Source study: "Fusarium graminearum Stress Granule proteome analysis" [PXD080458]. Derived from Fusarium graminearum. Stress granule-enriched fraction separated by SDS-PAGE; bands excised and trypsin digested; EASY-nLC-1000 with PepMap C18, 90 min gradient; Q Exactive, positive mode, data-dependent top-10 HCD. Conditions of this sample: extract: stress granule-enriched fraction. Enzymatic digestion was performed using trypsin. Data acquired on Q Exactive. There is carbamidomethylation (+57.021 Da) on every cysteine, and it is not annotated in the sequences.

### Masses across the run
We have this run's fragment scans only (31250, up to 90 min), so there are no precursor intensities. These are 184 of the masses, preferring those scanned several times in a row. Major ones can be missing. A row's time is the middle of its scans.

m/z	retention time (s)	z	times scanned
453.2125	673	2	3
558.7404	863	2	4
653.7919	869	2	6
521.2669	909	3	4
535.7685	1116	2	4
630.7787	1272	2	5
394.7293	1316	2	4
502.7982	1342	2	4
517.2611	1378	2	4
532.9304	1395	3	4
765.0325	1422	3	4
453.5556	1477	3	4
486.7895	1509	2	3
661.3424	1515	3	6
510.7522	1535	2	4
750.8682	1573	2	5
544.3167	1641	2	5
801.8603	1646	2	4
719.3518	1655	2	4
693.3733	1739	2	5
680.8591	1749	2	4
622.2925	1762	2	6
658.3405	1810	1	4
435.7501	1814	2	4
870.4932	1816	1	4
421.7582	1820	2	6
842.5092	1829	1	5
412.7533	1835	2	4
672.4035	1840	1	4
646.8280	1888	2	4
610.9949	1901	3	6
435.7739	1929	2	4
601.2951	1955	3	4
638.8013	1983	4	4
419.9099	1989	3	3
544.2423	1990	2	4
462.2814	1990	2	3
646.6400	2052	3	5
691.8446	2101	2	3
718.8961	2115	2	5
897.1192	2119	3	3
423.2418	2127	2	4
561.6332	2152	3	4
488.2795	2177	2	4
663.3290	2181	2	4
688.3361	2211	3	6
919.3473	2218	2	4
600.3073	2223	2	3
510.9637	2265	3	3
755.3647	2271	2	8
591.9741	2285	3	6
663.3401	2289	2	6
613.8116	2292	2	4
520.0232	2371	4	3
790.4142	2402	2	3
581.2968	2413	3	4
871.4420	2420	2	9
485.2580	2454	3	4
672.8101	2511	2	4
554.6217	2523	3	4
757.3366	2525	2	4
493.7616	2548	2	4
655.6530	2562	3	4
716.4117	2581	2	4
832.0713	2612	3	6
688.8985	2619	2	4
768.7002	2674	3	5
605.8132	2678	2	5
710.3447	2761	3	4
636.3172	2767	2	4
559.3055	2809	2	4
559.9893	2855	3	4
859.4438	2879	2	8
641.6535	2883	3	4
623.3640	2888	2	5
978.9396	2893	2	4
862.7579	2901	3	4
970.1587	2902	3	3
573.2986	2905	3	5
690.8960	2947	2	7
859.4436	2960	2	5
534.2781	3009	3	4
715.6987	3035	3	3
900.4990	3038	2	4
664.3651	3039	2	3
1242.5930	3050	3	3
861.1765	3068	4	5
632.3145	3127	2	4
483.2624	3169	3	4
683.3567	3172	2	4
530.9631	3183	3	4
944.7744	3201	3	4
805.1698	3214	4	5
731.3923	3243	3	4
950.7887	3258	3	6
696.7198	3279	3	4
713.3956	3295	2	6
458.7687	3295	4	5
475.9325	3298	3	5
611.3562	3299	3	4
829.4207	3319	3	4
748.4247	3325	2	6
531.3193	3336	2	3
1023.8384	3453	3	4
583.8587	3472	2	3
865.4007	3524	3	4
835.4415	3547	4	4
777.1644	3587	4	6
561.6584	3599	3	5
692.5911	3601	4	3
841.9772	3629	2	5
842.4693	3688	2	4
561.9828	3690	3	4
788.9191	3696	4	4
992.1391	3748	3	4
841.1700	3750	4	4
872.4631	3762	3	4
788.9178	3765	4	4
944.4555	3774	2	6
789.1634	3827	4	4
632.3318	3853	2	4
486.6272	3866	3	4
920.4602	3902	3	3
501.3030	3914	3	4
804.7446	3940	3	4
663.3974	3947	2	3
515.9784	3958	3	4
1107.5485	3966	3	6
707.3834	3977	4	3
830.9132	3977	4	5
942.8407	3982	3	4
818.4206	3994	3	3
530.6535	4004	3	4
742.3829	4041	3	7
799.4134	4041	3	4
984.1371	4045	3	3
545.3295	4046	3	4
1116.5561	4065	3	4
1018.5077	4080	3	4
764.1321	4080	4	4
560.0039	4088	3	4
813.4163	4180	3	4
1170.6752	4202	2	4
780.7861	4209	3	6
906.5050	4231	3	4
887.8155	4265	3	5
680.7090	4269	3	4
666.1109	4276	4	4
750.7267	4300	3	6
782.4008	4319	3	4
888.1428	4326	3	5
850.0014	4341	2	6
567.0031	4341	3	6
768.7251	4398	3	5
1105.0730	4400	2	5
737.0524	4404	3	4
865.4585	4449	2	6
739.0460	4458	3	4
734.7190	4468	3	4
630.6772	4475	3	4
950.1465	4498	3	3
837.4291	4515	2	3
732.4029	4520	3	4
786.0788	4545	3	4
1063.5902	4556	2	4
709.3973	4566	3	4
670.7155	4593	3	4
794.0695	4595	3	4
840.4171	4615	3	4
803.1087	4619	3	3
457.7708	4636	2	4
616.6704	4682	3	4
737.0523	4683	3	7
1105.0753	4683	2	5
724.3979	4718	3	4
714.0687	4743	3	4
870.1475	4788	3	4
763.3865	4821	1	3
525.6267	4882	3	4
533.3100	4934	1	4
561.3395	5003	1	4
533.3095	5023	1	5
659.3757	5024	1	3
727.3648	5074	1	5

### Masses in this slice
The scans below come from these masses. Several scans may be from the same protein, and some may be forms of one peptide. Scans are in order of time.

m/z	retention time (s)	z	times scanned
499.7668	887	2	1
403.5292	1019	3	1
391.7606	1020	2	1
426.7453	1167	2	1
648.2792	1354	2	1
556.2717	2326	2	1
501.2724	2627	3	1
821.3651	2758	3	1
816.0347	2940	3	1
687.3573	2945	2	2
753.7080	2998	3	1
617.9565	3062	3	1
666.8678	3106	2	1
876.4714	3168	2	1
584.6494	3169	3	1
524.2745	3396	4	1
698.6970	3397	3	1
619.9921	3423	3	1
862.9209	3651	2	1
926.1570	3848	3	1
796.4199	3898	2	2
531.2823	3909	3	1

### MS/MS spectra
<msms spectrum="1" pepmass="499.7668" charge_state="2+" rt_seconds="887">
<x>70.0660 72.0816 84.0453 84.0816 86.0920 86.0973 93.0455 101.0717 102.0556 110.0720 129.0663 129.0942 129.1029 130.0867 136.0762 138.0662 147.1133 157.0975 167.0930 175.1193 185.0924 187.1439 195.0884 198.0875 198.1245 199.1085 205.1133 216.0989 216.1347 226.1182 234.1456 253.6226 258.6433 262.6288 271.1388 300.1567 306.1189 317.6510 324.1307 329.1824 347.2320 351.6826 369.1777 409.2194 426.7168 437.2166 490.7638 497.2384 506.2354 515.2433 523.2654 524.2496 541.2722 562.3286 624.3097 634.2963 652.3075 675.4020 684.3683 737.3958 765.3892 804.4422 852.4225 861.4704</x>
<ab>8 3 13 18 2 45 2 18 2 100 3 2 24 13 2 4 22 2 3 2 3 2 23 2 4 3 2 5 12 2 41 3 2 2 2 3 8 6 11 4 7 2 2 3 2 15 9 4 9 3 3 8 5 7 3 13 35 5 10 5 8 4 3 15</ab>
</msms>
Peak assignments:
y1 +K	147.1133
y2 +S	234.1456
y3 +I	347.2320
y5 +SQ	562.3286
y6 +I	675.4020
y7 +E	804.4422
y8 +G	861.4704
b2 +HG	195.0884
b3 +E	324.1307
b4 +I	437.2166
b5 +S	524.2496
b5++	262.6288
b6 +Q	652.3075
b7 +I	765.3892
b8 +S	852.4225
b8++	426.7168
y1-H2O	129.1029
y1-NH3	130.0867
y2-H2O	216.1347
b3-H2O	306.1189
b5-H2O	506.2354
b5-H2O++	253.6226
b6-H2O	634.2963
b6-H2O++	317.6510
a2	167.0930
a4	409.2194
a6	624.3097
a7	737.3958
parent-H2O++	490.7638
int. SQ-H2O	198.0875
int. SQ	216.0989
int. GEI	300.1567
int. ISQ	329.1824
immonium E-H2O	84.0453
immonium K-NH3	84.0816
immonium L/I	86.0973
immonium Q	101.0717
immonium E	102.0556
immonium H	110.0720
Top candidate: HGEISQISK, 99%

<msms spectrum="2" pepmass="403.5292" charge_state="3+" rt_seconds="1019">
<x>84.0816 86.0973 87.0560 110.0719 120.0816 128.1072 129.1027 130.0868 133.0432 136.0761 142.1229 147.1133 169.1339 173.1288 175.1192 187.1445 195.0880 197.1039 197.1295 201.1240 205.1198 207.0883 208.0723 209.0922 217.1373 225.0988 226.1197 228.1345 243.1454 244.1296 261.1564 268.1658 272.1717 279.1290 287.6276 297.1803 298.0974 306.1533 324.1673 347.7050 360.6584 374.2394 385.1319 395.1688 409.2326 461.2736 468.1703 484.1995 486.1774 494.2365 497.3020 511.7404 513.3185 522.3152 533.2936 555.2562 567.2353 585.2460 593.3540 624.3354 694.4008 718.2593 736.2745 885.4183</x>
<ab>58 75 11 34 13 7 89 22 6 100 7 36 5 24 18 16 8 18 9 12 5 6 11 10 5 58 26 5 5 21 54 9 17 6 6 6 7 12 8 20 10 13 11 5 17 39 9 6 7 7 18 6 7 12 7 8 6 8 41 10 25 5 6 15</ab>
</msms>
Peak assignments:
y1 +K	147.1133
y2 +N	261.1564
y3 +L	374.2394
y4 +S	461.2736
y5 +Y	624.3354
y7 +CT	885.4183
y8++ +H	511.7404
y9++ +S	555.2562
b3 +VSH	324.1673
b4 +C	484.1995
b5 +T	585.2460
y1-H2O	129.1027
y1-NH3	130.0868
y2-H2O	243.1454
y2-NH3	244.1296
b3-H2O	306.1533
b5-H2O	567.2353
int. SL-CO	173.1288
int. SH-CO	197.1039
int. SL	201.1240
int. SH-H2O	207.0883
int. SH	225.0988
int. LN	228.1345
int. HC	298.0974
int. SHC	385.1319
int. SHCT	486.1774
immonium K-NH3	84.0816
immonium L/I	86.0973
immonium N	87.0560
immonium H	110.0719
immonium C(cam)	133.0432
immonium Y	136.0761
Top candidate: VSHCTYSLNK, 99%

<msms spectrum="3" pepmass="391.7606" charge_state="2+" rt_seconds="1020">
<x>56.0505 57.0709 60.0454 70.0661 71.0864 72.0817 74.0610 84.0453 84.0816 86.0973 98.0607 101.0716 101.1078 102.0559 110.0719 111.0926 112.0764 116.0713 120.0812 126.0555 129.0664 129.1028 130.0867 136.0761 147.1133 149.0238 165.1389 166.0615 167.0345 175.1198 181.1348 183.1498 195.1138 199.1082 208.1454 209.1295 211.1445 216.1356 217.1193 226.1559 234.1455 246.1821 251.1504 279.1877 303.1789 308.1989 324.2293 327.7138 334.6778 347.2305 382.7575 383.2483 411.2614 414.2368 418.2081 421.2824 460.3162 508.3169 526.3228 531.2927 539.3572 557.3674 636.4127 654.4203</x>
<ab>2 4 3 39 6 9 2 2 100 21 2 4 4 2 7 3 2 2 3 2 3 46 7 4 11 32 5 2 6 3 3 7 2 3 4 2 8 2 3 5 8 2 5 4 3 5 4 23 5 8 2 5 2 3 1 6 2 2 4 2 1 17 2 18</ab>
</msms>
Peak assignments:
y1 +K	147.1133
y2 +S	234.1455
y3 +L	347.2305
y4 +I	460.3162
y5 +P	557.3674
y5++	279.1877
y6 +P	654.4203
y6++	327.7138
b2 +KP	226.1559
b6	636.4127
y1-H2O	129.1028
y1-NH3	130.0867
y2-H2O	216.1356
y2-NH3	217.1193
y5-H2O	539.3572
b2-H2O	208.1454
b2-NH3	209.1295
a1	101.1078
parent-H2O++	382.7575
parent-NH3++	383.2483
int. PPI	308.1989
int. PIL	324.2293
int. PILS	411.2614
int. PPIL	421.2824
int. PPILS	508.3169
immonium S	60.0454
immonium P	70.0661
immonium K-NH3	84.0816
immonium L/I	86.0973
Top candidate: KPPILSK, 99%

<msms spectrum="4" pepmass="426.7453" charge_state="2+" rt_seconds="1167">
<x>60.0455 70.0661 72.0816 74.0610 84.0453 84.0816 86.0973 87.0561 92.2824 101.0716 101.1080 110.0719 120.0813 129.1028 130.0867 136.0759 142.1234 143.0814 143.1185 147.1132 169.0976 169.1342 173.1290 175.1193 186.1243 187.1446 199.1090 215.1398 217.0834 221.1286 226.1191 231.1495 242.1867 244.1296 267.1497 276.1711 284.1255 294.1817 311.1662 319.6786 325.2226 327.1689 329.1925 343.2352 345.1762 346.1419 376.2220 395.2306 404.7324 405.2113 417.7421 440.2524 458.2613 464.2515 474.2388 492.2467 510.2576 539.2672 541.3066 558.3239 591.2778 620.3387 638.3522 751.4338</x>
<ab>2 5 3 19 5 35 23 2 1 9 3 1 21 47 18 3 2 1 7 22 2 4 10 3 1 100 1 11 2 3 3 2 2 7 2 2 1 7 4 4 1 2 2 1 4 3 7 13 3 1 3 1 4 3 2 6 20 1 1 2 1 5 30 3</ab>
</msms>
Peak assignments:
y1 +K	147.1132
y2 +F	294.1817
y3 +T	395.2306
y4 +D	510.2576
y5 +K	638.3522
y5++	319.6786
y6 +L	751.4338
y6++	376.2220
b2 +TL	215.1398
b3 +K	343.2352
b4 +D	458.2613
y1-H2O	129.1028
y1-NH3	130.0867
y2-H2O	276.1711
y4-H2O	492.2467
y5-H2O	620.3387
y5-NH3++	311.1662
b3-H2O	325.2226
b4-H2O	440.2524
b6-NH3++	345.1762
a1	74.0610
a2	187.1446
parent-H2O++	417.7421
int. DT	217.0834
int. LK	242.1867
int. KD	244.1296
immonium K-NH3	84.0816
immonium L/I	86.0973
immonium K	101.1080
immonium F	120.0813
Top candidate: TLKDTFK, 99%

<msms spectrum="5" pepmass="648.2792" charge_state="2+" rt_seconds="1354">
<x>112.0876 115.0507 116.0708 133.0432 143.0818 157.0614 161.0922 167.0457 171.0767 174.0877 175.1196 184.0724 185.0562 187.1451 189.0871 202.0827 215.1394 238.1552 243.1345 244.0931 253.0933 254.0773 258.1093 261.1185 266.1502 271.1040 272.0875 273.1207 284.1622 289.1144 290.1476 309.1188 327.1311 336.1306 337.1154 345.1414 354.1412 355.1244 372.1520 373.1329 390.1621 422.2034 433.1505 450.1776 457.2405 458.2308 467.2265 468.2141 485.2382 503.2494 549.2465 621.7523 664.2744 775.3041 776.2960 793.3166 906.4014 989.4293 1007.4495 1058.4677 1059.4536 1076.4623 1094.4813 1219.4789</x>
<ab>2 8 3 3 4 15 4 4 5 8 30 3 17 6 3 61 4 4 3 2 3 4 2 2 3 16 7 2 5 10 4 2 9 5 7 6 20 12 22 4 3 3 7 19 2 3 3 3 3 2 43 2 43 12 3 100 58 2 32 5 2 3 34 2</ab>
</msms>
Peak assignments:
y1 +R	175.1196
y2 +D	290.1476
y3 +C	450.1776
y4 +V	549.2465
y5 +D	664.2744
y6 +E	793.3166
y7 +I	906.4014
y8 +T	1007.4495
y9 +S	1094.4813
b2 +SN	202.0827
b3 +S	289.1144
b4 +T	390.1621
b5 +I	503.2494
y2-NH3	273.1207
y3-NH3	433.1505
y6-H2O	775.3041
y6-NH3	776.2960
y8-H2O	989.4293
y9-H2O	1076.4623
b2-H2O	184.0724
b2-NH3	185.0562
b3-H2O	271.1040
b3-NH3	272.0875
b4-H2O	372.1520
b4-NH3	373.1329
b5-H2O	485.2382
a2	174.0877
a3	261.1185
int. ST-CO	161.0922
int. ST-H2O	171.0767
int. TI-CO	187.1451
int. ST	189.0871
int. TI	215.1394
int. IE	243.1345
immonium R-NH3	112.0876
immonium C(cam)	133.0432
Top candidate: SNSTIEDVCDR, 99%

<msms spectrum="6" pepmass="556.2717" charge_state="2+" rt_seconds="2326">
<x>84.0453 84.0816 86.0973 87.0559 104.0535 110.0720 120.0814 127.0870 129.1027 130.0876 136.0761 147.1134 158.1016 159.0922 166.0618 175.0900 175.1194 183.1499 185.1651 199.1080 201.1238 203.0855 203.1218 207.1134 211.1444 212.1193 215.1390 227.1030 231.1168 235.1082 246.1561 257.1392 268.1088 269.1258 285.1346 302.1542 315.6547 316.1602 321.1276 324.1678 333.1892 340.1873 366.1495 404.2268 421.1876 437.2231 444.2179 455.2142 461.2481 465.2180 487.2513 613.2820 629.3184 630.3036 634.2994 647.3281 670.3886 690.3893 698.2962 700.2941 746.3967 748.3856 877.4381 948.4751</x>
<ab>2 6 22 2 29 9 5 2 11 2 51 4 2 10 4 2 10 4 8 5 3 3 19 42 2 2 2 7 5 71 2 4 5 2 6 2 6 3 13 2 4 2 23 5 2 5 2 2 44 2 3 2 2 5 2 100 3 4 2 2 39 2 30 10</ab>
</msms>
Peak assignments:
y1 +R	175.1194
y2 +A	246.1561
y3 +S	333.1892
y4 +A	404.2268
y5 +G	461.2481
y6 +W	647.3281
y6++	324.1678
y7 +V	746.3967
y8 +M	877.4381
y9 +A	948.4751
b2 +YA	235.1082
b3 +M	366.1495
b4 +V	465.2180
y3-NH3	316.1602
y5-NH3	444.2179
y6-H2O	629.3184
y6-NH3	630.3036
y6-NH3++	315.6547
a2	207.1134
a4	437.2231
int. AM-CO	175.0900
int. AM	203.0855
int. MV-CO	203.1218
int. MV	231.1168
int. AMV	302.1542
immonium M	104.0535
immonium Y	136.0761
immonium W	159.0922
Top candidate: YAMVWGASAR, 99%

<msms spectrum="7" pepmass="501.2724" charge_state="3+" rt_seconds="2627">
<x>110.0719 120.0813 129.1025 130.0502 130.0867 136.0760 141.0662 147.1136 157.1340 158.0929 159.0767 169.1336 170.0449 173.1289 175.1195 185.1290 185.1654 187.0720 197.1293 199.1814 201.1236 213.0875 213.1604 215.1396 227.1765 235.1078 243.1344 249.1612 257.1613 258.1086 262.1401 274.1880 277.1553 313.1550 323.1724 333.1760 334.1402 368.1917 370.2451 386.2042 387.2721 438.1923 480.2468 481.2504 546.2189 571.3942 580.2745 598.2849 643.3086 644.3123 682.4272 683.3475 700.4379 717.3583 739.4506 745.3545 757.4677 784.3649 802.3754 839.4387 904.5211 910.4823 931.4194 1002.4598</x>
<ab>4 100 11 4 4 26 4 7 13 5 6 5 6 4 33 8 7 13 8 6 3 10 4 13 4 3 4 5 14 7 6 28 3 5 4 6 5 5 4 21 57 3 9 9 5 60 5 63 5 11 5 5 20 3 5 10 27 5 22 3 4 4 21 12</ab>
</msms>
Peak assignments:
y1 +R	175.1195
y2 +V	274.1880
y3 +I	387.2721
y5 +AL	571.3942
y6 +E	700.4379
y8 +FG	904.5211
b3 +KGA	257.1613
b4 +E	386.2042
b6 +PD	598.2849
b7 +F	745.3545
b8 +G	802.3754
b9 +E	931.4194
b10 +A	1002.4598
y1-NH3	158.0929
y3-NH3	370.2451
y6-H2O	682.4272
y7-H2O	739.4506
b4-H2O	368.1917
b6-H2O	580.2745
b8-H2O	784.3649
a7	717.3583
int. AL-CO	157.1340
int. GE-CO	159.0767
int. AL	185.1290
int. IV-CO	185.1654
int. GE	187.0720
int. LI-CO	199.1814
int. PD	213.0875
int. IV	213.1604
int. LI	227.1765
int. GAE	258.1086
int. FGE	334.1402
int. PDFGE	546.2189
immonium F	120.0813
Top candidate: KGAEPDFGEALIVR, 99%

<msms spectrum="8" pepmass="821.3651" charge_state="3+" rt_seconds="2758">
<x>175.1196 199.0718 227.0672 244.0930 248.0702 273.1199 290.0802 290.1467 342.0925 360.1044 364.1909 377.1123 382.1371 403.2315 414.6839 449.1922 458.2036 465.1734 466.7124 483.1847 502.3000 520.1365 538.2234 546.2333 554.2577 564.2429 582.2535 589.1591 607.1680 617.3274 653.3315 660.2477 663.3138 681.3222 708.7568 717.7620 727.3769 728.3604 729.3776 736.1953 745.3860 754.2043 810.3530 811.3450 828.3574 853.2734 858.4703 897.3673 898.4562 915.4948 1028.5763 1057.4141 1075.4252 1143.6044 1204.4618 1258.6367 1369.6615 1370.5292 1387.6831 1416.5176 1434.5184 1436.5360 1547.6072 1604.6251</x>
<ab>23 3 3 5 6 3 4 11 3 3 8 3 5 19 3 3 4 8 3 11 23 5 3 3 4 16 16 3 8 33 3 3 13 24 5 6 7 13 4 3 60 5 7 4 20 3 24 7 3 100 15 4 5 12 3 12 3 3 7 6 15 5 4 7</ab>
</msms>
Peak assignments:
y1 +R	175.1196
y2 +D	290.1467
y3 +I	403.2315
y4 +V	502.3000
y5 +D	617.3274
y6 +Q	745.3860
y7 +I	858.4703
y8 +G	915.4948
y9 +L	1028.5763
y10 +D	1143.6044
y11 +D	1258.6367
y12 +E	1387.6831
b3 +EDH	382.1371
b4 +T	483.1847
b5 +V	582.2535
b6 +V	681.3222
b7 +M(+15.99)	828.3574
b7++	414.6839
b8++ +S	458.2036
b9 +C	1075.4252
b10 +E	1204.4618
b11++ +D	660.2477
b12 +D	1434.5184
b12++	717.7620
b13 +L	1547.6072
b14 +G	1604.6251
y2-NH3	273.1199
y6-H2O	727.3769
y6-NH3	728.3604
y6-H2O++	364.1909
y12-H2O	1369.6615
b2-H2O	227.0672
b4-H2O	465.1734
b5-H2O	564.2429
b6-H2O	663.3138
b7-H2O	810.3530
b8-H2O++	449.1922
b9-H2O	1057.4141
b12-CH4SO	1370.5292
b12-H2O	1416.5176
b12-H2O++	708.7568
a5	554.2577
a6	653.3315
int. QD	244.0930
int. SC	248.0702
int. CE	290.0802
int. EDD-H2O	342.0925
int. EDD	360.1044
int. SCE	377.1123
int. CEDD	520.1365
Top candidate: EDHTVVM(+15.99)SCEDDLGIQDVIDR, 99%

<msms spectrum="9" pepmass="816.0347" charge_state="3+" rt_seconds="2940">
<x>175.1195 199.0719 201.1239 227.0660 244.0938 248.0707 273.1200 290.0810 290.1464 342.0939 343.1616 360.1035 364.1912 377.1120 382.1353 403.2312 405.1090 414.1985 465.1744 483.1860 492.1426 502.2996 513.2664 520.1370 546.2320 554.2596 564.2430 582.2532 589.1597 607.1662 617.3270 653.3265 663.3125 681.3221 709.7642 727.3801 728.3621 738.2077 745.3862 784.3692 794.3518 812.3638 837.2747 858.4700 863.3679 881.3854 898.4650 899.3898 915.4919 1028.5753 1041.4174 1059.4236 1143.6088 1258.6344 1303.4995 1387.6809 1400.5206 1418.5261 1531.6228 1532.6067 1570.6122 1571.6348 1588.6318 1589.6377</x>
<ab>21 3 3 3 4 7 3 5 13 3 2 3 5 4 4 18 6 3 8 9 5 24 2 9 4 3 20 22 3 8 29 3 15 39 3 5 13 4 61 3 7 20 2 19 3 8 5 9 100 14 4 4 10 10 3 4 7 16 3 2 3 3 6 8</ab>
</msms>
Relative to scan 8, this peptide measures about 15.99 Da lighter. The peaks in common include scan 8's y5, y6, y7, y8, y9, y10, y11 and y12. Moved by the same mass, divided by the ion's charge: scan 8's b7 to 812.3638, b9 to 1059.4236, b12 to 1418.5261, b12++ to 709.7642, b14 to 1588.6318.
Peak assignments:
y1 +R	175.1195
y2 +D	290.1464
y3 +I	403.2312
y4 +V	502.2996
y5 +D	617.3270
y6 +Q	745.3862
y7 +I	858.4700
y8 +G	915.4919
y9 +L	1028.5753
y10 +D	1143.6088
y11 +D	1258.6344
y12 +E	1387.6809
b3 +EDH	382.1353
b4 +T	483.1860
b5 +V	582.2532
b6 +V	681.3221
b7 +M	812.3638
b8 +S	899.3898
b9 +C	1059.4236
b11 +ED	1303.4995
b12 +D	1418.5261
b12++	709.7642
b14 +LG	1588.6318
y2-NH3	273.1200
y6-H2O	727.3801
y6-NH3	728.3621
y6-H2O++	364.1912
y8-NH3	898.4650
b2-H2O	227.0660
b4-H2O	465.1744
b5-H2O	564.2430
b6-H2O	663.3125
b7-H2O	794.3518
b8-H2O	881.3854
b9-H2O	1041.4174
b12-H2O	1400.5206
b14-H2O	1570.6122
a5	554.2596
a6	653.3265
a7	784.3692
int. TV	201.1239
int. QD	244.0938
int. SC	248.0707
int. CE	290.0810
int. EDD-H2O	342.0939
int. QDV	343.1616
int. EDD	360.1035
int. SCE	377.1120
int. CED	405.1090
int. GIQD	414.1985
int. SCED	492.1426
int. CEDD	520.1370
b14 isotope	1589.6377
Top candidate: EDHTVVMSCEDDLGIQDVIDR, 99%

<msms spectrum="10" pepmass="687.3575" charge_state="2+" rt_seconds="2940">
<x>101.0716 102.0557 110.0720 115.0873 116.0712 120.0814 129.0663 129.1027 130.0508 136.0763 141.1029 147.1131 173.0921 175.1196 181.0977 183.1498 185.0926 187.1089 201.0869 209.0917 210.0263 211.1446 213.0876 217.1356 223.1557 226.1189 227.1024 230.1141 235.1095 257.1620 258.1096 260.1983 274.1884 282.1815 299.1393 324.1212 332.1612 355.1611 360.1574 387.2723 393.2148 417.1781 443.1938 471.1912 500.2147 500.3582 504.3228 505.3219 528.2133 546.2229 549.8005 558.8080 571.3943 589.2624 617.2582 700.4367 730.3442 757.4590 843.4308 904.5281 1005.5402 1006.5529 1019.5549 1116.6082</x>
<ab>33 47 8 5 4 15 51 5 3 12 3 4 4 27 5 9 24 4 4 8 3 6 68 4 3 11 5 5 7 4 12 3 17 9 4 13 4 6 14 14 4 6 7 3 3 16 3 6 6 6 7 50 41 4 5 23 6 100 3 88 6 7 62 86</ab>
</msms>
Compared with scan 7, this peptide measures about 128.09 Da lighter. Shared peaks include scan 7's y1, y2, y3, y5, y6 and y8. Shifted by that mass: scan 7's b3 to 129.0663 (b2 here), b4 to 258.1096 (b3 here), b7 to 617.2582 (b6 here).
Peak assignments:
y1 +R	175.1196
y2 +V	274.1884
y3 +I	387.2723
y4 +L	500.3582
y5 +A	571.3943
y6 +E	700.4367
y7 +G	757.4590
y8 +F	904.5281
y9 +D	1019.5549
y10 +P	1116.6082
y10++	558.8080
b2 +GA	129.0663
b3 +E	258.1096
b4 +P	355.1611
b6 +DF	617.2582
y2-NH3	257.1620
y10-H2O++	549.8005
a2	101.0716
a3	230.1141
a6	589.2624
int. AE-CO	173.0921
int. PD-CO	185.0926
int. AE	201.0869
int. EP-H2O	209.0917
int. PD	213.0876
int. EP	227.1024
int. PDF	360.1574
int. PDFG	417.1781
int. PDFGE	546.2229
immonium E	102.0557
immonium F	120.0814
Top candidate: GAEPDFGEALIVR, 99%

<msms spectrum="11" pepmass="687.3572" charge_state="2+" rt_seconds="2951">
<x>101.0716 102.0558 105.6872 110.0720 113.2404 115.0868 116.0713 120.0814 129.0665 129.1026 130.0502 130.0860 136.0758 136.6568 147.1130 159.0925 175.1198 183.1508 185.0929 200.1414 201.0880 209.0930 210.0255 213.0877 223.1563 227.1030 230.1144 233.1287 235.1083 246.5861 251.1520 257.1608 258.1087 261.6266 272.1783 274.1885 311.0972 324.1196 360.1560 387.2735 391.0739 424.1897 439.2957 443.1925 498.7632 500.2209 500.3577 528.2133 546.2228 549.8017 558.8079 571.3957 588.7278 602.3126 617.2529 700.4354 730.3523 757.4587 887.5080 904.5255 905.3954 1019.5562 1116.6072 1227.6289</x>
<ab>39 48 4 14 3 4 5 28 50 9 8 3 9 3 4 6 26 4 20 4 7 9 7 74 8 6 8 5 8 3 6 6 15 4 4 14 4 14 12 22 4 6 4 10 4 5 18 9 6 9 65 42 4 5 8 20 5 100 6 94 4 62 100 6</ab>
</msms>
The same precursor as scan 10 and at about the same time. The peaks in common include scan 10's y4, y5, y6, y7, y8, y9, y10 and y10++.
Peak assignments:
y1 +R	175.1198
y2 +V	274.1885
y3 +I	387.2735
y4 +L	500.3577
y5 +A	571.3957
y6 +E	700.4354
y7 +G	757.4587
y8 +F	904.5255
y9 +D	1019.5562
y10 +P	1116.6072
y10++	558.8079
b2 +GA	129.0665
b3 +E	258.1087
b6 +PDF	617.2529
y2-NH3	257.1608
y8-NH3	887.5080
y10-H2O++	549.8017
a2	101.0716
a3	230.1144
int. PD-CO	185.0929
int. AE	201.0880
int. EP-H2O	209.0930
int. PD	213.0877
int. EP	227.1030
int. PDF	360.1560
int. PDFGE	546.2228
immonium E	102.0558
immonium F	120.0814
Top candidate: GAEPDFGEALIVR, 99%

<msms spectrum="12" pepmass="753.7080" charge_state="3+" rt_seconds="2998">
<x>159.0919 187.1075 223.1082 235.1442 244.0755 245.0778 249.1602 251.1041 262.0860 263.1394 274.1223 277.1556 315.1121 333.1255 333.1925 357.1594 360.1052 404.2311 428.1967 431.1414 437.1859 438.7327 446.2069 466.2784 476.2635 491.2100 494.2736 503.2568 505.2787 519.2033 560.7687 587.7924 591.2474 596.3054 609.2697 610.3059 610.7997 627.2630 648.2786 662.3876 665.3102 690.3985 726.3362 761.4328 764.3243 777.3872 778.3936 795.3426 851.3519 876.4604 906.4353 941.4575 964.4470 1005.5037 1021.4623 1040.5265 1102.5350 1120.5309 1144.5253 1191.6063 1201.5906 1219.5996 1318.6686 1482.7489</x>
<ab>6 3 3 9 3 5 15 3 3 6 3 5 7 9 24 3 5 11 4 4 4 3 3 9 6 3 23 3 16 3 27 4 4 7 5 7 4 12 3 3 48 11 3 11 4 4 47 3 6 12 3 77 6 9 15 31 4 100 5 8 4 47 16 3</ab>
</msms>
Peak assignments:
y2 +WK	333.1925
y3 +A	404.2311
y4 +T	505.2787
y5 +C	665.3102
y6 +I	778.3936
y7 +Y	941.4575
y8 +V	1040.5265
b5	494.2736
b7 +PV	690.3985
b8 +A	761.4328
b9 +D	876.4604
b9++	438.7327
b10 +E	1005.5037
b10++	503.2568
b11 +D	1120.5309
b11++	560.7687
b12 +V	1219.5996
b12++	610.3059
b13 +V	1318.6686
y5-NH3	648.2786
b5-H2O	476.2635
b12-H2O	1201.5906
a5	466.2784
a12	1191.6063
int. VY-CO	235.1442
int. CT-H2O	244.0755
int. DE	245.0778
int. YI-CO	249.1602
int. CT	262.0860
int. VY	263.1394
int. IC	274.1223
int. YI	277.1556
int. CTA-H2O	315.1121
int. CTA	333.1255
int. DED	360.1052
int. ADED	431.1414
int. YIC	437.1859
int. ICTA	446.2069
int. CTAW	519.2033
int. PVADED	627.2630
immonium W	159.0919
Top candidate: VGLSHPVADEDVVYICTAWK, 99%

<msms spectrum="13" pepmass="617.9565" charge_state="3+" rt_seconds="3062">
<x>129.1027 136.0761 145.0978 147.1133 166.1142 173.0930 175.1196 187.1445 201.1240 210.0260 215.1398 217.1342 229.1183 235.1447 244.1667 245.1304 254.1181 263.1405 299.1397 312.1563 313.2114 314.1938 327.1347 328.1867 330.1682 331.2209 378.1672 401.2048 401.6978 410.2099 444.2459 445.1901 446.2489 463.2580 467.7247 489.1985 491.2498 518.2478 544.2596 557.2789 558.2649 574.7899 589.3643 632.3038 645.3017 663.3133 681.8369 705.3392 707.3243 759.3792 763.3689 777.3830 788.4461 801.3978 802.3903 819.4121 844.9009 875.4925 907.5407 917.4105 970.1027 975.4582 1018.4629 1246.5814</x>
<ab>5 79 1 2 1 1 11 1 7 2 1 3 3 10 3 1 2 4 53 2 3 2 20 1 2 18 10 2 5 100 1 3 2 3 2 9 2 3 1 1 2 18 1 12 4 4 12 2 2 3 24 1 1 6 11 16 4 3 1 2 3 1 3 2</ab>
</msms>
Peak assignments:
y1 +R	175.1196
y2 +R	331.2209
y2++	166.1142
y3 +D	446.2489
y6 +PFE	819.4121
y6++	410.2099
y7++ +D	467.7247
y8++ +T	518.2478
y9++ +I	574.7899
y10++ +D	632.3038
y11++ +V	681.8369
y12++ +Y	763.3689
y13++ +Y	844.9009
b2 +YY	327.1347
y2-H2O	313.2114
y2-NH3	314.1938
y4-H2O	557.2789
y4-NH3	558.2649
y5-NH3	705.3392
y6-H2O	801.3978
y6-NH3	802.3903
y6-H2O++	401.2048
y6-NH3++	401.6978
y7-NH3	917.4105
y8-NH3	1018.4629
y10-NH3	1246.5814
a2	299.1397
int. IT-CO	187.1445
int. DI-CO	201.1240
int. IT	215.1398
int. PF-CO	217.1342
int. DI	229.1183
int. YV-CO	235.1447
int. PF	245.1304
int. YV	263.1405
int. DIT-H2O	312.1563
int. VDI	328.1867
int. DIT	330.1682
int. YVD	378.1672
int. DPFE	489.1985
int. YVDI	491.2498
int. PFEDR	645.3017
immonium Y	136.0761
Top candidate: YYYVDITDPFEDRR, 99%

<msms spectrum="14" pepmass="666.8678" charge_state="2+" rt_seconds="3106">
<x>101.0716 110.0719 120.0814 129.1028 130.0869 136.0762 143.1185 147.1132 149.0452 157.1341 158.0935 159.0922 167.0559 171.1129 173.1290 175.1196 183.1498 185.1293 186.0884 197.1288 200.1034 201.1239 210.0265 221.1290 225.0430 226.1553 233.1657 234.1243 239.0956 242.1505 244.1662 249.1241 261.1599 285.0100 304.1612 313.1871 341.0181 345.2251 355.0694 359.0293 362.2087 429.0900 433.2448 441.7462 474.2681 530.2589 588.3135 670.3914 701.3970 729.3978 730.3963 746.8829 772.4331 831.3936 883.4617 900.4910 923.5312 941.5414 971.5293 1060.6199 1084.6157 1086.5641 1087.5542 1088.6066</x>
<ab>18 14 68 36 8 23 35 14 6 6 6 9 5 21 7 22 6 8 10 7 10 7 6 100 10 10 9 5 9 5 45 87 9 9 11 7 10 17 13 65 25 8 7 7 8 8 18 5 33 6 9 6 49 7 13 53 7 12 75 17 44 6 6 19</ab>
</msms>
Peak assignments:
y1 +R	175.1196
y3 +GL	345.2251
y4 +E	474.2681
y5 +N	588.3135
y6 +L	701.3970
y7 +A	772.4331
y8 +Q	900.4910
y9 +A	971.5293
y10 +L	1084.6157
b2 +TF	249.1241
b3 +L	362.2087
b4 +A	433.2448
y1-NH3	158.0935
y8-NH3	883.4617
y8-H2O++	441.7462
a2	221.1290
int. GL-CO	143.1185
int. LA-CO	157.1341
int. GL	171.1129
int. LA	185.1293
int. AQ	200.1034
int. FL-CO	233.1657
int. FL	261.1599
int. LAQ	313.1871
immonium Q	101.0716
immonium F	120.0814
Top candidate: TFLAQALNEGLR, 99%

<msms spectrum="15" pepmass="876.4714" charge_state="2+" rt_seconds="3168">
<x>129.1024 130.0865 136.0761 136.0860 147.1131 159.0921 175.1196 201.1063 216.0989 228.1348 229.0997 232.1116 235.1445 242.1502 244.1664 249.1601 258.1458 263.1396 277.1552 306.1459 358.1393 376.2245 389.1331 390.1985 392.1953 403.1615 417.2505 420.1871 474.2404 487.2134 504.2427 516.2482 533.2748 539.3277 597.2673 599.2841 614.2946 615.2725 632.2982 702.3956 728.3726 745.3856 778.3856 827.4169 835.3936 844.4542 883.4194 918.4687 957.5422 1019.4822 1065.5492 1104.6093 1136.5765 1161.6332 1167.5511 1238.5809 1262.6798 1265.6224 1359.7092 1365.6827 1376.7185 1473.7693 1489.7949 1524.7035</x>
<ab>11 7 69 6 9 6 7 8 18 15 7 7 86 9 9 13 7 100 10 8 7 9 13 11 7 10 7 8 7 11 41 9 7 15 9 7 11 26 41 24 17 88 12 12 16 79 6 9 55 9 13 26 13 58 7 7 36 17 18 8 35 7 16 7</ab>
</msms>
Peak assignments:
y1 +K	147.1131
y3 +NE	390.1985
y4 +N	504.2427
y5 +Q	632.2982
y6 +L	745.3856
y7 +V	844.4542
y8 +I	957.5422
y9 +F	1104.6093
y10 +G	1161.6332
y11 +T	1262.6798
y12 +N	1376.7185
y13 +L	1489.7949
b2 +VY	263.1396
b3 +L	376.2245
y1-H2O	129.1024
y1-NH3	130.0865
y2-H2O	258.1458
y4-NH3	487.2134
y5-H2O	614.2946
y5-NH3	615.2725
b7-NH3	778.3856
a2	235.1445
int. NT	216.0989
int. LN	228.1348
int. LQ	242.1502
int. YL-CO	249.1601
int. YL	277.1552
int. TGF	306.1459
int. NNE	358.1393
int. GFIV	417.2505
int. NTGF	420.1871
immonium Y	136.0761
Top candidate: VYLNTGFIVLQNNEK, 99%

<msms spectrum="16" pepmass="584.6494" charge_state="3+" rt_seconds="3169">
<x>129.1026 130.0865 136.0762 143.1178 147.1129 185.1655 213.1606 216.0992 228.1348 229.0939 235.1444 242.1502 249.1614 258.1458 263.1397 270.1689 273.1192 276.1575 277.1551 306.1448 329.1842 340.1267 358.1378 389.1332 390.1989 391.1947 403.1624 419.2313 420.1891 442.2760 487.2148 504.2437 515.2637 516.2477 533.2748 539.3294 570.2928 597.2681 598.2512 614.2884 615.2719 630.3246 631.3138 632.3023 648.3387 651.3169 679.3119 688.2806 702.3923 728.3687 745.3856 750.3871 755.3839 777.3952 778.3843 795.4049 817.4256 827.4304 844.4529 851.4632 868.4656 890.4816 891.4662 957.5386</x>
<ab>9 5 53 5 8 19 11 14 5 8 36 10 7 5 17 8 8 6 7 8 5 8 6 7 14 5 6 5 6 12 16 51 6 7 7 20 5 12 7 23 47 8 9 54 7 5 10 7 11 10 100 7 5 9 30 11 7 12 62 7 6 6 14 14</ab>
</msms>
Same neutral mass as scan 15, in a different charge state and at about the same time. The peaks in common include that scan's b2, y1, y3, y4, y5, y6, y7 and y8.
Peak assignments:
y1 +K	147.1129
y2 +E	276.1575
y3 +N	390.1989
y4 +N	504.2437
y5 +Q	632.3023
y6 +L	745.3856
y7 +V	844.4529
y8 +I	957.5386
b2 +VY	263.1397
b6	648.3387
b7 +F	795.4049
y1-H2O	129.1026
y1-NH3	130.0865
y2-H2O	258.1458
y4-NH3	487.2148
y5-H2O	614.2884
y5-NH3	615.2719
y7-NH3	827.4304
b6-H2O	630.3246
b6-NH3	631.3138
b7-H2O	777.3952
b7-NH3	778.3843
b8-H2O	890.4816
b8-NH3	891.4662
a2	235.1444
int. IV-CO	185.1655
int. IV	213.1606
int. NT	216.0992
int. LN	228.1348
int. NN	229.0939
int. LQ	242.1502
int. YL-CO	249.1614
int. NTG	273.1192
int. YL	277.1551
int. TGF	306.1448
int. LNT	329.1842
int. NNE-H2O	340.1267
int. NNE	358.1378
int. TGFI	419.2313
int. NTGF	420.1891
immonium Y	136.0762
Top candidate: VYLNTGFIVLQNNEK, 99%

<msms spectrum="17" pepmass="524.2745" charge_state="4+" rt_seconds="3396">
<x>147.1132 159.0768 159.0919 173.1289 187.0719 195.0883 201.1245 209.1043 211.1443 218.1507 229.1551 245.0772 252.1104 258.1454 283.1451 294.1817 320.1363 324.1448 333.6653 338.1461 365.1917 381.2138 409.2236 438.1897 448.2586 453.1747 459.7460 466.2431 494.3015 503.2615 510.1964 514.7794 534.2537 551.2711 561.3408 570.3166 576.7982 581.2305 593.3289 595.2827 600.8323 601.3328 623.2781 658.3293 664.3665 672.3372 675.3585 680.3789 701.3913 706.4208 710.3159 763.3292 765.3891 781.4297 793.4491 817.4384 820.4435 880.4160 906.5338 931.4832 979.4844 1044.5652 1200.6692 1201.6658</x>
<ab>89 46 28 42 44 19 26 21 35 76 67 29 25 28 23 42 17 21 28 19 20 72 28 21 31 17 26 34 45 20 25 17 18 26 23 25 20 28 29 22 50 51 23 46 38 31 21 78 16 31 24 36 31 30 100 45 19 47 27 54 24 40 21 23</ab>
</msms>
Peak assignments:
y1 +K	147.1132
y2 +A	218.1507
y3 +Y	381.2138
y4 +L	494.3015
y5 +W	680.3789
y6 +H	817.4384
y6++	409.2236
y7 +N	931.4832
y7++	466.2431
y8 +L	1044.5652
y10++ +GV	600.8323
b2 +AD	187.0719
b6	581.2305
y2-NH3	201.1245
a2	159.0768
int. GLS	258.1454
int. EAH-H2O	320.1363
int. EAH	338.1461
int. LNH	365.1917
int. NHW	438.1897
int. DEAH	453.1747
int. LNHW	551.2711
immonium W	159.0919
y10++ isotope	601.3328
Top candidate: ADEAHGLSLGVLNHWLYAK, 99%

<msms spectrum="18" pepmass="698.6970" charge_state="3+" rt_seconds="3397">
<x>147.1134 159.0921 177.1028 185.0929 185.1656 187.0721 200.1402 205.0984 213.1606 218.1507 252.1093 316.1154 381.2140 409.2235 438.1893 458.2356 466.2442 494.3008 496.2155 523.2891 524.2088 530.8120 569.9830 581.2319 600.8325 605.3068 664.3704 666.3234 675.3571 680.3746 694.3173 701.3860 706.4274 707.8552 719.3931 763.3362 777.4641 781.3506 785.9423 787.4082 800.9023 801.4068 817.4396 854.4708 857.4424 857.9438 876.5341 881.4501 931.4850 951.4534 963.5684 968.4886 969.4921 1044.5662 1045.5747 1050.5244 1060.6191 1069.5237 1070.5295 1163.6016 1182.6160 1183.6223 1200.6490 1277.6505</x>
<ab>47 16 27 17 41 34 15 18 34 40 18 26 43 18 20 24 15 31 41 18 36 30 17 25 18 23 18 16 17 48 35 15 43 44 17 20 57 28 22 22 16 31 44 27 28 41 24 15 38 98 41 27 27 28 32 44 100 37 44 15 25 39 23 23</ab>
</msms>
The same neutral mass as scan 17, at another charge and at about the same time. Shared peaks include scan 17's y4, y5, y6, y6++, y7, y7++, y8 and y10++.
Peak assignments:
y1 +K	147.1134
y2 +A	218.1507
y3 +Y	381.2140
y4 +L	494.3008
y5 +W	680.3746
y6 +H	817.4396
y6++	409.2235
y7 +N	931.4850
y7++	466.2442
y8 +L	1044.5662
y10 +GV	1200.6490
y10++	600.8325
y14++	785.9423
y15++ +H	854.4708
b2 +AD	187.0721
b3 +E	316.1154
b5 +AH	524.2088
b6 +G	581.2319
b7 +L	694.3173
b8 +S	781.3506
b10 +LG	951.4534
b11 +V	1050.5244
b12 +L	1163.6016
b13 +N	1277.6505
b14++ +H	707.8552
b15++ +W	800.9023
b16++ +L	857.4424
y2-H2O	200.1402
y10-NH3	1183.6223
b8-H2O	763.3362
a5	496.2155
a7	666.3234
int. VL-CO	185.1656
int. VL	213.1606
int. NH	252.1093
int. NHW	438.1893
immonium W	159.0921
b16++ isotope	857.9438
y8 isotope	1045.5747
Top candidate: ADEAHGLSLGVLNHWLYAK, 99%
Apparently also in the isolation window: GFMPSVAGIVVYR, 2+, precursor 698.38. Ions: b2 205.0984, y6 706.4274, y7 777.4641, y8 876.5341, y9 963.5684, y10 1060.6191

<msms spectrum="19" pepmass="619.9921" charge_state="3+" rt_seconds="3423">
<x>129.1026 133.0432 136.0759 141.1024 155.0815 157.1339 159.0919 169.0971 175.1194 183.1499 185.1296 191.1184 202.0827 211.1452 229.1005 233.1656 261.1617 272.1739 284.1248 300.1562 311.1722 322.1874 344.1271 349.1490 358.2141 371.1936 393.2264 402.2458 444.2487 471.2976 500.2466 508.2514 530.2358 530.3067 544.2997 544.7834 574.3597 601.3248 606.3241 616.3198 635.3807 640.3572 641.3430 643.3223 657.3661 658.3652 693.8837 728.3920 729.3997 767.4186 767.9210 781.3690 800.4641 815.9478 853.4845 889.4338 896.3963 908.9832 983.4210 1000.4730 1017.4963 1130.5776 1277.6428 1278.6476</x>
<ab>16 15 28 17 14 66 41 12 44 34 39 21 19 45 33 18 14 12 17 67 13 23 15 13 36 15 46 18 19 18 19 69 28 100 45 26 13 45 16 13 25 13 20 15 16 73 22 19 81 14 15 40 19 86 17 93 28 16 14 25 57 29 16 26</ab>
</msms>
Peak assignments:
y1 +R	175.1194
y3 +LN	402.2458
y5 +GA	530.3067
y6 +Q	658.3652
y7 +A	729.3997
y8 +C	889.4338
y9 +Q	1017.4963
y10 +I	1130.5776
y11 +F	1277.6428
b2 +AL	185.1296
b3 +D	300.1562
b4 +A	371.1936
y6-NH3	641.3430
y9-NH3	1000.4730
a2	157.1339
int. DAP	284.1248
int. PLF	358.2141
int. PLFI	471.2976
immonium C(cam)	133.0432
Top candidate: ALDAPLFIQCAQGALNR, 99%

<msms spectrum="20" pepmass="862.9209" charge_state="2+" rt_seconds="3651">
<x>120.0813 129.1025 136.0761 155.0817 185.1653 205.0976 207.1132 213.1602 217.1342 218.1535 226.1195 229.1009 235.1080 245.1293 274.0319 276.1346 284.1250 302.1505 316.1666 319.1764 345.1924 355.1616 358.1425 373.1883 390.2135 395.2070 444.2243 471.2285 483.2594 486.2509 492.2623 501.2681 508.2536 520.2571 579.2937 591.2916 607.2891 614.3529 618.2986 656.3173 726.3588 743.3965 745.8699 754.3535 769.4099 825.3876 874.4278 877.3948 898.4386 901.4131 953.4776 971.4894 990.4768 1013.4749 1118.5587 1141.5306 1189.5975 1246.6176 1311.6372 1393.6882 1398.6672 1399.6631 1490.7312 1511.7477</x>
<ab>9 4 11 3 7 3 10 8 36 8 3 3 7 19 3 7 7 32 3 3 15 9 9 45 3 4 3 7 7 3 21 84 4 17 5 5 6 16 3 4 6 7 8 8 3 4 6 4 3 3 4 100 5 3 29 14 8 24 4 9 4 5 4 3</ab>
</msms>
Peak assignments:
y2 +AK	218.1535
y5 +PGE	501.2681
y6 +L	614.3529
y7 +E	743.3965
y8 +M	874.4278
y9 +P	971.4894
y9++	486.2509
y10 +F	1118.5587
y11 +A	1189.5975
y12 +G	1246.6176
y13 +F	1393.6882
y14 +P	1490.7312
y14++	745.8699
b2 +YA	235.1080
b6	607.2891
b7 +F	754.3535
y1-H2O	129.1025
y5-H2O	483.2594
y9-H2O	953.4776
a2	207.1132
a6	579.2937
a7	726.3588
int. PG	155.0817
int. FG	205.0976
int. PF-CO	217.1342
int. PM	229.1009
int. PF	245.1293
int. FGA	276.1346
int. PGE	284.1250
int. PFG	302.1505
int. APF	316.1666
int. PGEA	355.1616
int. PME	358.1425
int. APFG	373.1883
int. PMEL	471.2285
int. PFGAF	520.2571
immonium F	120.0813
immonium Y	136.0761
Top candidate: YAPFGAFPMELPGEAK, 99%

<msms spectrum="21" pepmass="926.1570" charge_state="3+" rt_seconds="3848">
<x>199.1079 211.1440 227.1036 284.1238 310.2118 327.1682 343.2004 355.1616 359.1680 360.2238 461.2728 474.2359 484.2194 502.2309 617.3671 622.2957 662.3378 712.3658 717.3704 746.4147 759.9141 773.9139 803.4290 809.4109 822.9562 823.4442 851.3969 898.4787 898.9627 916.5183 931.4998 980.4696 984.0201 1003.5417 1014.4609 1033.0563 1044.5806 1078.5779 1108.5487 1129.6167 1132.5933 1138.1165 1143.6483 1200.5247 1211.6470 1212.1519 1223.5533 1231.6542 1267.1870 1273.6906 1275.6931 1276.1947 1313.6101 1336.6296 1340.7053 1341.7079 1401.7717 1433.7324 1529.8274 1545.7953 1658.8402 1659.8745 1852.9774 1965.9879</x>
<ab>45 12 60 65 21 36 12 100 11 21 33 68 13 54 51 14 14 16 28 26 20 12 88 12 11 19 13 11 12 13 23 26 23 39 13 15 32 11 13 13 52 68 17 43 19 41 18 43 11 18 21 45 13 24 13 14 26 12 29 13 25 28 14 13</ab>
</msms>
Peak assignments: -
Top candidate: no peptide assigned

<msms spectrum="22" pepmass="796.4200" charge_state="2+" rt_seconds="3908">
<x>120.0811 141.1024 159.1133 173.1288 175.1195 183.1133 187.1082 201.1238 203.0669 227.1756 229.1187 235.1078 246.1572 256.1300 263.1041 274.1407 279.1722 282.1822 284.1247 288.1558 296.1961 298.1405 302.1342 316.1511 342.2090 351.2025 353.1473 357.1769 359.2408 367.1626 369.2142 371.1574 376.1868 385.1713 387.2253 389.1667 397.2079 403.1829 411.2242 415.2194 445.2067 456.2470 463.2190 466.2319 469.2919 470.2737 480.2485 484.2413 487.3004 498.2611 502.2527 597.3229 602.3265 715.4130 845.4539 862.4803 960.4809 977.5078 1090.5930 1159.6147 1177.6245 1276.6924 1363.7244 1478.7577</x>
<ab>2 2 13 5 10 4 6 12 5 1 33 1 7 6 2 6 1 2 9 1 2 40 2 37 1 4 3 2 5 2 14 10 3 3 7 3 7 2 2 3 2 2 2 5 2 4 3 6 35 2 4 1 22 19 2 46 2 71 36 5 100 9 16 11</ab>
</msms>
Peak assignments:
y1 +R	175.1195
y2 +A	246.1572
y3 +L	359.2408
y4 +Q	487.3004
y5 +D	602.3265
y6 +L	715.4130
y7 +F	862.4803
y8 +D	977.5078
y9 +L	1090.5930
y10 +S	1177.6245
y11 +V	1276.6924
y12 +S	1363.7244
y13 +D	1478.7577
b2 +ID	229.1187
b3 +S	316.1511
b4 +V	415.2194
b5 +S	502.2527
y4-H2O	469.2919
y4-NH3	470.2737
y7-NH3	845.4539
y8-NH3	960.4809
y8-H2O++	480.2485
y10-H2O	1159.6147
b3-H2O	298.1405
b4-H2O	397.2079
b5-H2O	484.2413
b6-H2O	597.3229
a2	201.1238
a3	288.1558
a4	387.2253
int. SV-CO	159.1133
int. SV	187.1082
int. DS	203.0669
int. DF-CO	235.1078
int. SVS-H2O	256.1300
int. DF	263.1041
int. SVS	274.1407
int. DSV-H2O	284.1247
int. DSV	302.1342
int. LDQ	357.1769
int. LDF	376.1868
int. DSVS	389.1667
int. SLDF	463.2190
immonium F	120.0811
Top candidate: IDSVSLDFLDQLAR, 99%

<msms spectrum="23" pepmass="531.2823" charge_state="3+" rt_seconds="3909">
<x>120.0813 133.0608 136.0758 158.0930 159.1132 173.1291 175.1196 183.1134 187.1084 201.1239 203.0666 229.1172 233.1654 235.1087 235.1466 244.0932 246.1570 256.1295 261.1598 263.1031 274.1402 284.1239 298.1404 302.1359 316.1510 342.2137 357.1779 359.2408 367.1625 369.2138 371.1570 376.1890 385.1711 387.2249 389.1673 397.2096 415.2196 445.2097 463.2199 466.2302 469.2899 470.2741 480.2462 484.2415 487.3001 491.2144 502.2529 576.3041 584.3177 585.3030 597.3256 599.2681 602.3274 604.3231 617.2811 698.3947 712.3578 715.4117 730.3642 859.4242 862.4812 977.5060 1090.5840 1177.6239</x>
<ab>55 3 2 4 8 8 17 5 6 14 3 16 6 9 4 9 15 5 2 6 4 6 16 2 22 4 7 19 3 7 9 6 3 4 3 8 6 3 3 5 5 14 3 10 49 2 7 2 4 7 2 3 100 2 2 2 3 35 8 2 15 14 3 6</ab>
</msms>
The same neutral mass as scan 22, at another charge and at about the same time. Shared peaks include that scan's y3, y4, y5, y6, y7, y8, y9 and y10.
Peak assignments:
y1 +R	175.1196
y2 +A	246.1570
y3 +L	359.2408
y4 +Q	487.3001
y5 +D	602.3274
y6 +L	715.4117
y7 +F	862.4812
y8 +D	977.5060
y9 +L	1090.5840
y10 +S	1177.6239
b2 +ID	229.1172
b3 +S	316.1510
b4 +V	415.2196
b5 +S	502.2529
b7 +LD	730.3642
y1-NH3	158.0930
y3-NH3	342.2137
y4-H2O	469.2899
y4-NH3	470.2741
y5-H2O	584.3177
y5-NH3	585.3030
b3-H2O	298.1404
b4-H2O	397.2096
b5-H2O	484.2415
b6-H2O	597.3256
b7-H2O	712.3578
b8-H2O	859.4242
a2	201.1239
a4	387.2249
int. SV-CO	159.1132
int. SV	187.1084
int. DS	203.0666
int. FL-CO	233.1654
int. DF-CO	235.1087
int. DQ	244.0932
int. SVS-H2O	256.1295
int. FL	261.1598
int. DF	263.1031
int. SVS	274.1402
int. DSV-H2O	284.1239
int. DSV	302.1359
int. LDQ	357.1779
int. LDF	376.1890
int. DSVS	389.1673
int. SLDF	463.2199
int. DFLD	491.2144
immonium F	120.0813
Top candidate: IDSVSLDFLDQLAR, 99%

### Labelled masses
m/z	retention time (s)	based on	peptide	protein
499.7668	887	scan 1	HGEISQISK	Exosome complex component RRP45 (A0A2H3HIW3)
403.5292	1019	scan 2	VSHCTYSLNK	Exosome complex component RRP45 (A0A2H3HIW3)
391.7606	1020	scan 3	KPPILSK	Nucleotide-diphospho-sugar transferase domain-containing protein (A0A2H3FEX0)
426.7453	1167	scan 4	TLKDTFK	Uncharacterized protein (A0A2H3HL50)
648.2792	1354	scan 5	SNSTIEDVCDR	Uncharacterized protein (A0A2H3HL50)
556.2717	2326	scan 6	YAMVWGASAR	Uncharacterized protein (A0A2H3HL50)
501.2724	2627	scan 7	KGAEPDFGEALIVR	Uncharacterized protein (A0A2H3HL50)
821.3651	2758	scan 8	EDHTVVM(+15.99)SCEDDLGIQDVIDR	Uncharacterized protein (A0A2H3HL50)
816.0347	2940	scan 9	EDHTVVMSCEDDLGIQDVIDR	Uncharacterized protein (A0A2H3HL50)
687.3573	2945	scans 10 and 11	GAEPDFGEALIVR	Uncharacterized protein (A0A2H3HL50)
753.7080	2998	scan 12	VGLSHPVADEDVVYICTAWK	Uncharacterized protein (A0A2H3HL50)
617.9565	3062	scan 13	YYYVDITDPFEDRR	Nucleotide-diphospho-sugar transferase domain-containing protein (A0A2H3FEX0)
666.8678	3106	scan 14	TFLAQALNEGLR	Exosome complex component RRP45 (A0A2H3HIW3)
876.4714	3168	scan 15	VYLNTGFIVLQNNEK	Nucleotide-diphospho-sugar transferase domain-containing protein (A0A2H3FEX0)
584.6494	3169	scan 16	VYLNTGFIVLQNNEK	Nucleotide-diphospho-sugar transferase domain-containing protein (A0A2H3FEX0)
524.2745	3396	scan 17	ADEAHGLSLGVLNHWLYAK	Nucleotide-diphospho-sugar transferase domain-containing protein (A0A2H3FEX0)
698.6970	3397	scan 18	ADEAHGLSLGVLNHWLYAK	Nucleotide-diphospho-sugar transferase domain-containing protein (A0A2H3FEX0)
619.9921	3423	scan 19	ALDAPLFIQCAQGALNR	Exosome complex component RRP45 (A0A2H3HIW3)
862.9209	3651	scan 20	YAPFGAFPMELPGEAK	Nucleotide-diphospho-sugar transferase domain-containing protein (A0A2H3FEX0)
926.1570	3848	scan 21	unlabelled	-
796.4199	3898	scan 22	IDSVSLDFLDQLAR	Uncharacterized protein (A0A2H3HL50)
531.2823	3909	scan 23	IDSVSLDFLDQLAR	Uncharacterized protein (A0A2H3HL50)

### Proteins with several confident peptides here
- Scans 1, 2, 14 and 19: 4 peptides of Exosome complex component RRP45 (FUG_LOCUS407401, A0A2H3HIW3, Gibberella zeae). These scans cover residues 13-24, 220-238 and 243-259 of its 293 residues.
- Scans 3, 13, 15, 16, 17, 18 and 20: 5 peptides of Nucleotide-diphospho-sugar transferase domain-containing protein (FUG_LOCUS318428, A0A2H3FEX0, Gibberella zeae). These scans cover residues 107-122, 158-176, 182-195, 200-206 and 264-278 of its 400 residues.
- Scans 4, 5, 6, 7, 8, 9, 10, 11, 12, 22 and 23: 8 peptides of Uncharacterized protein (FUG_LOCUS89403, A0A2H3HL50, Gibberella zeae). These scans cover residues 252-286, 301-325, 329-345 and 351-370 of its 371 residues.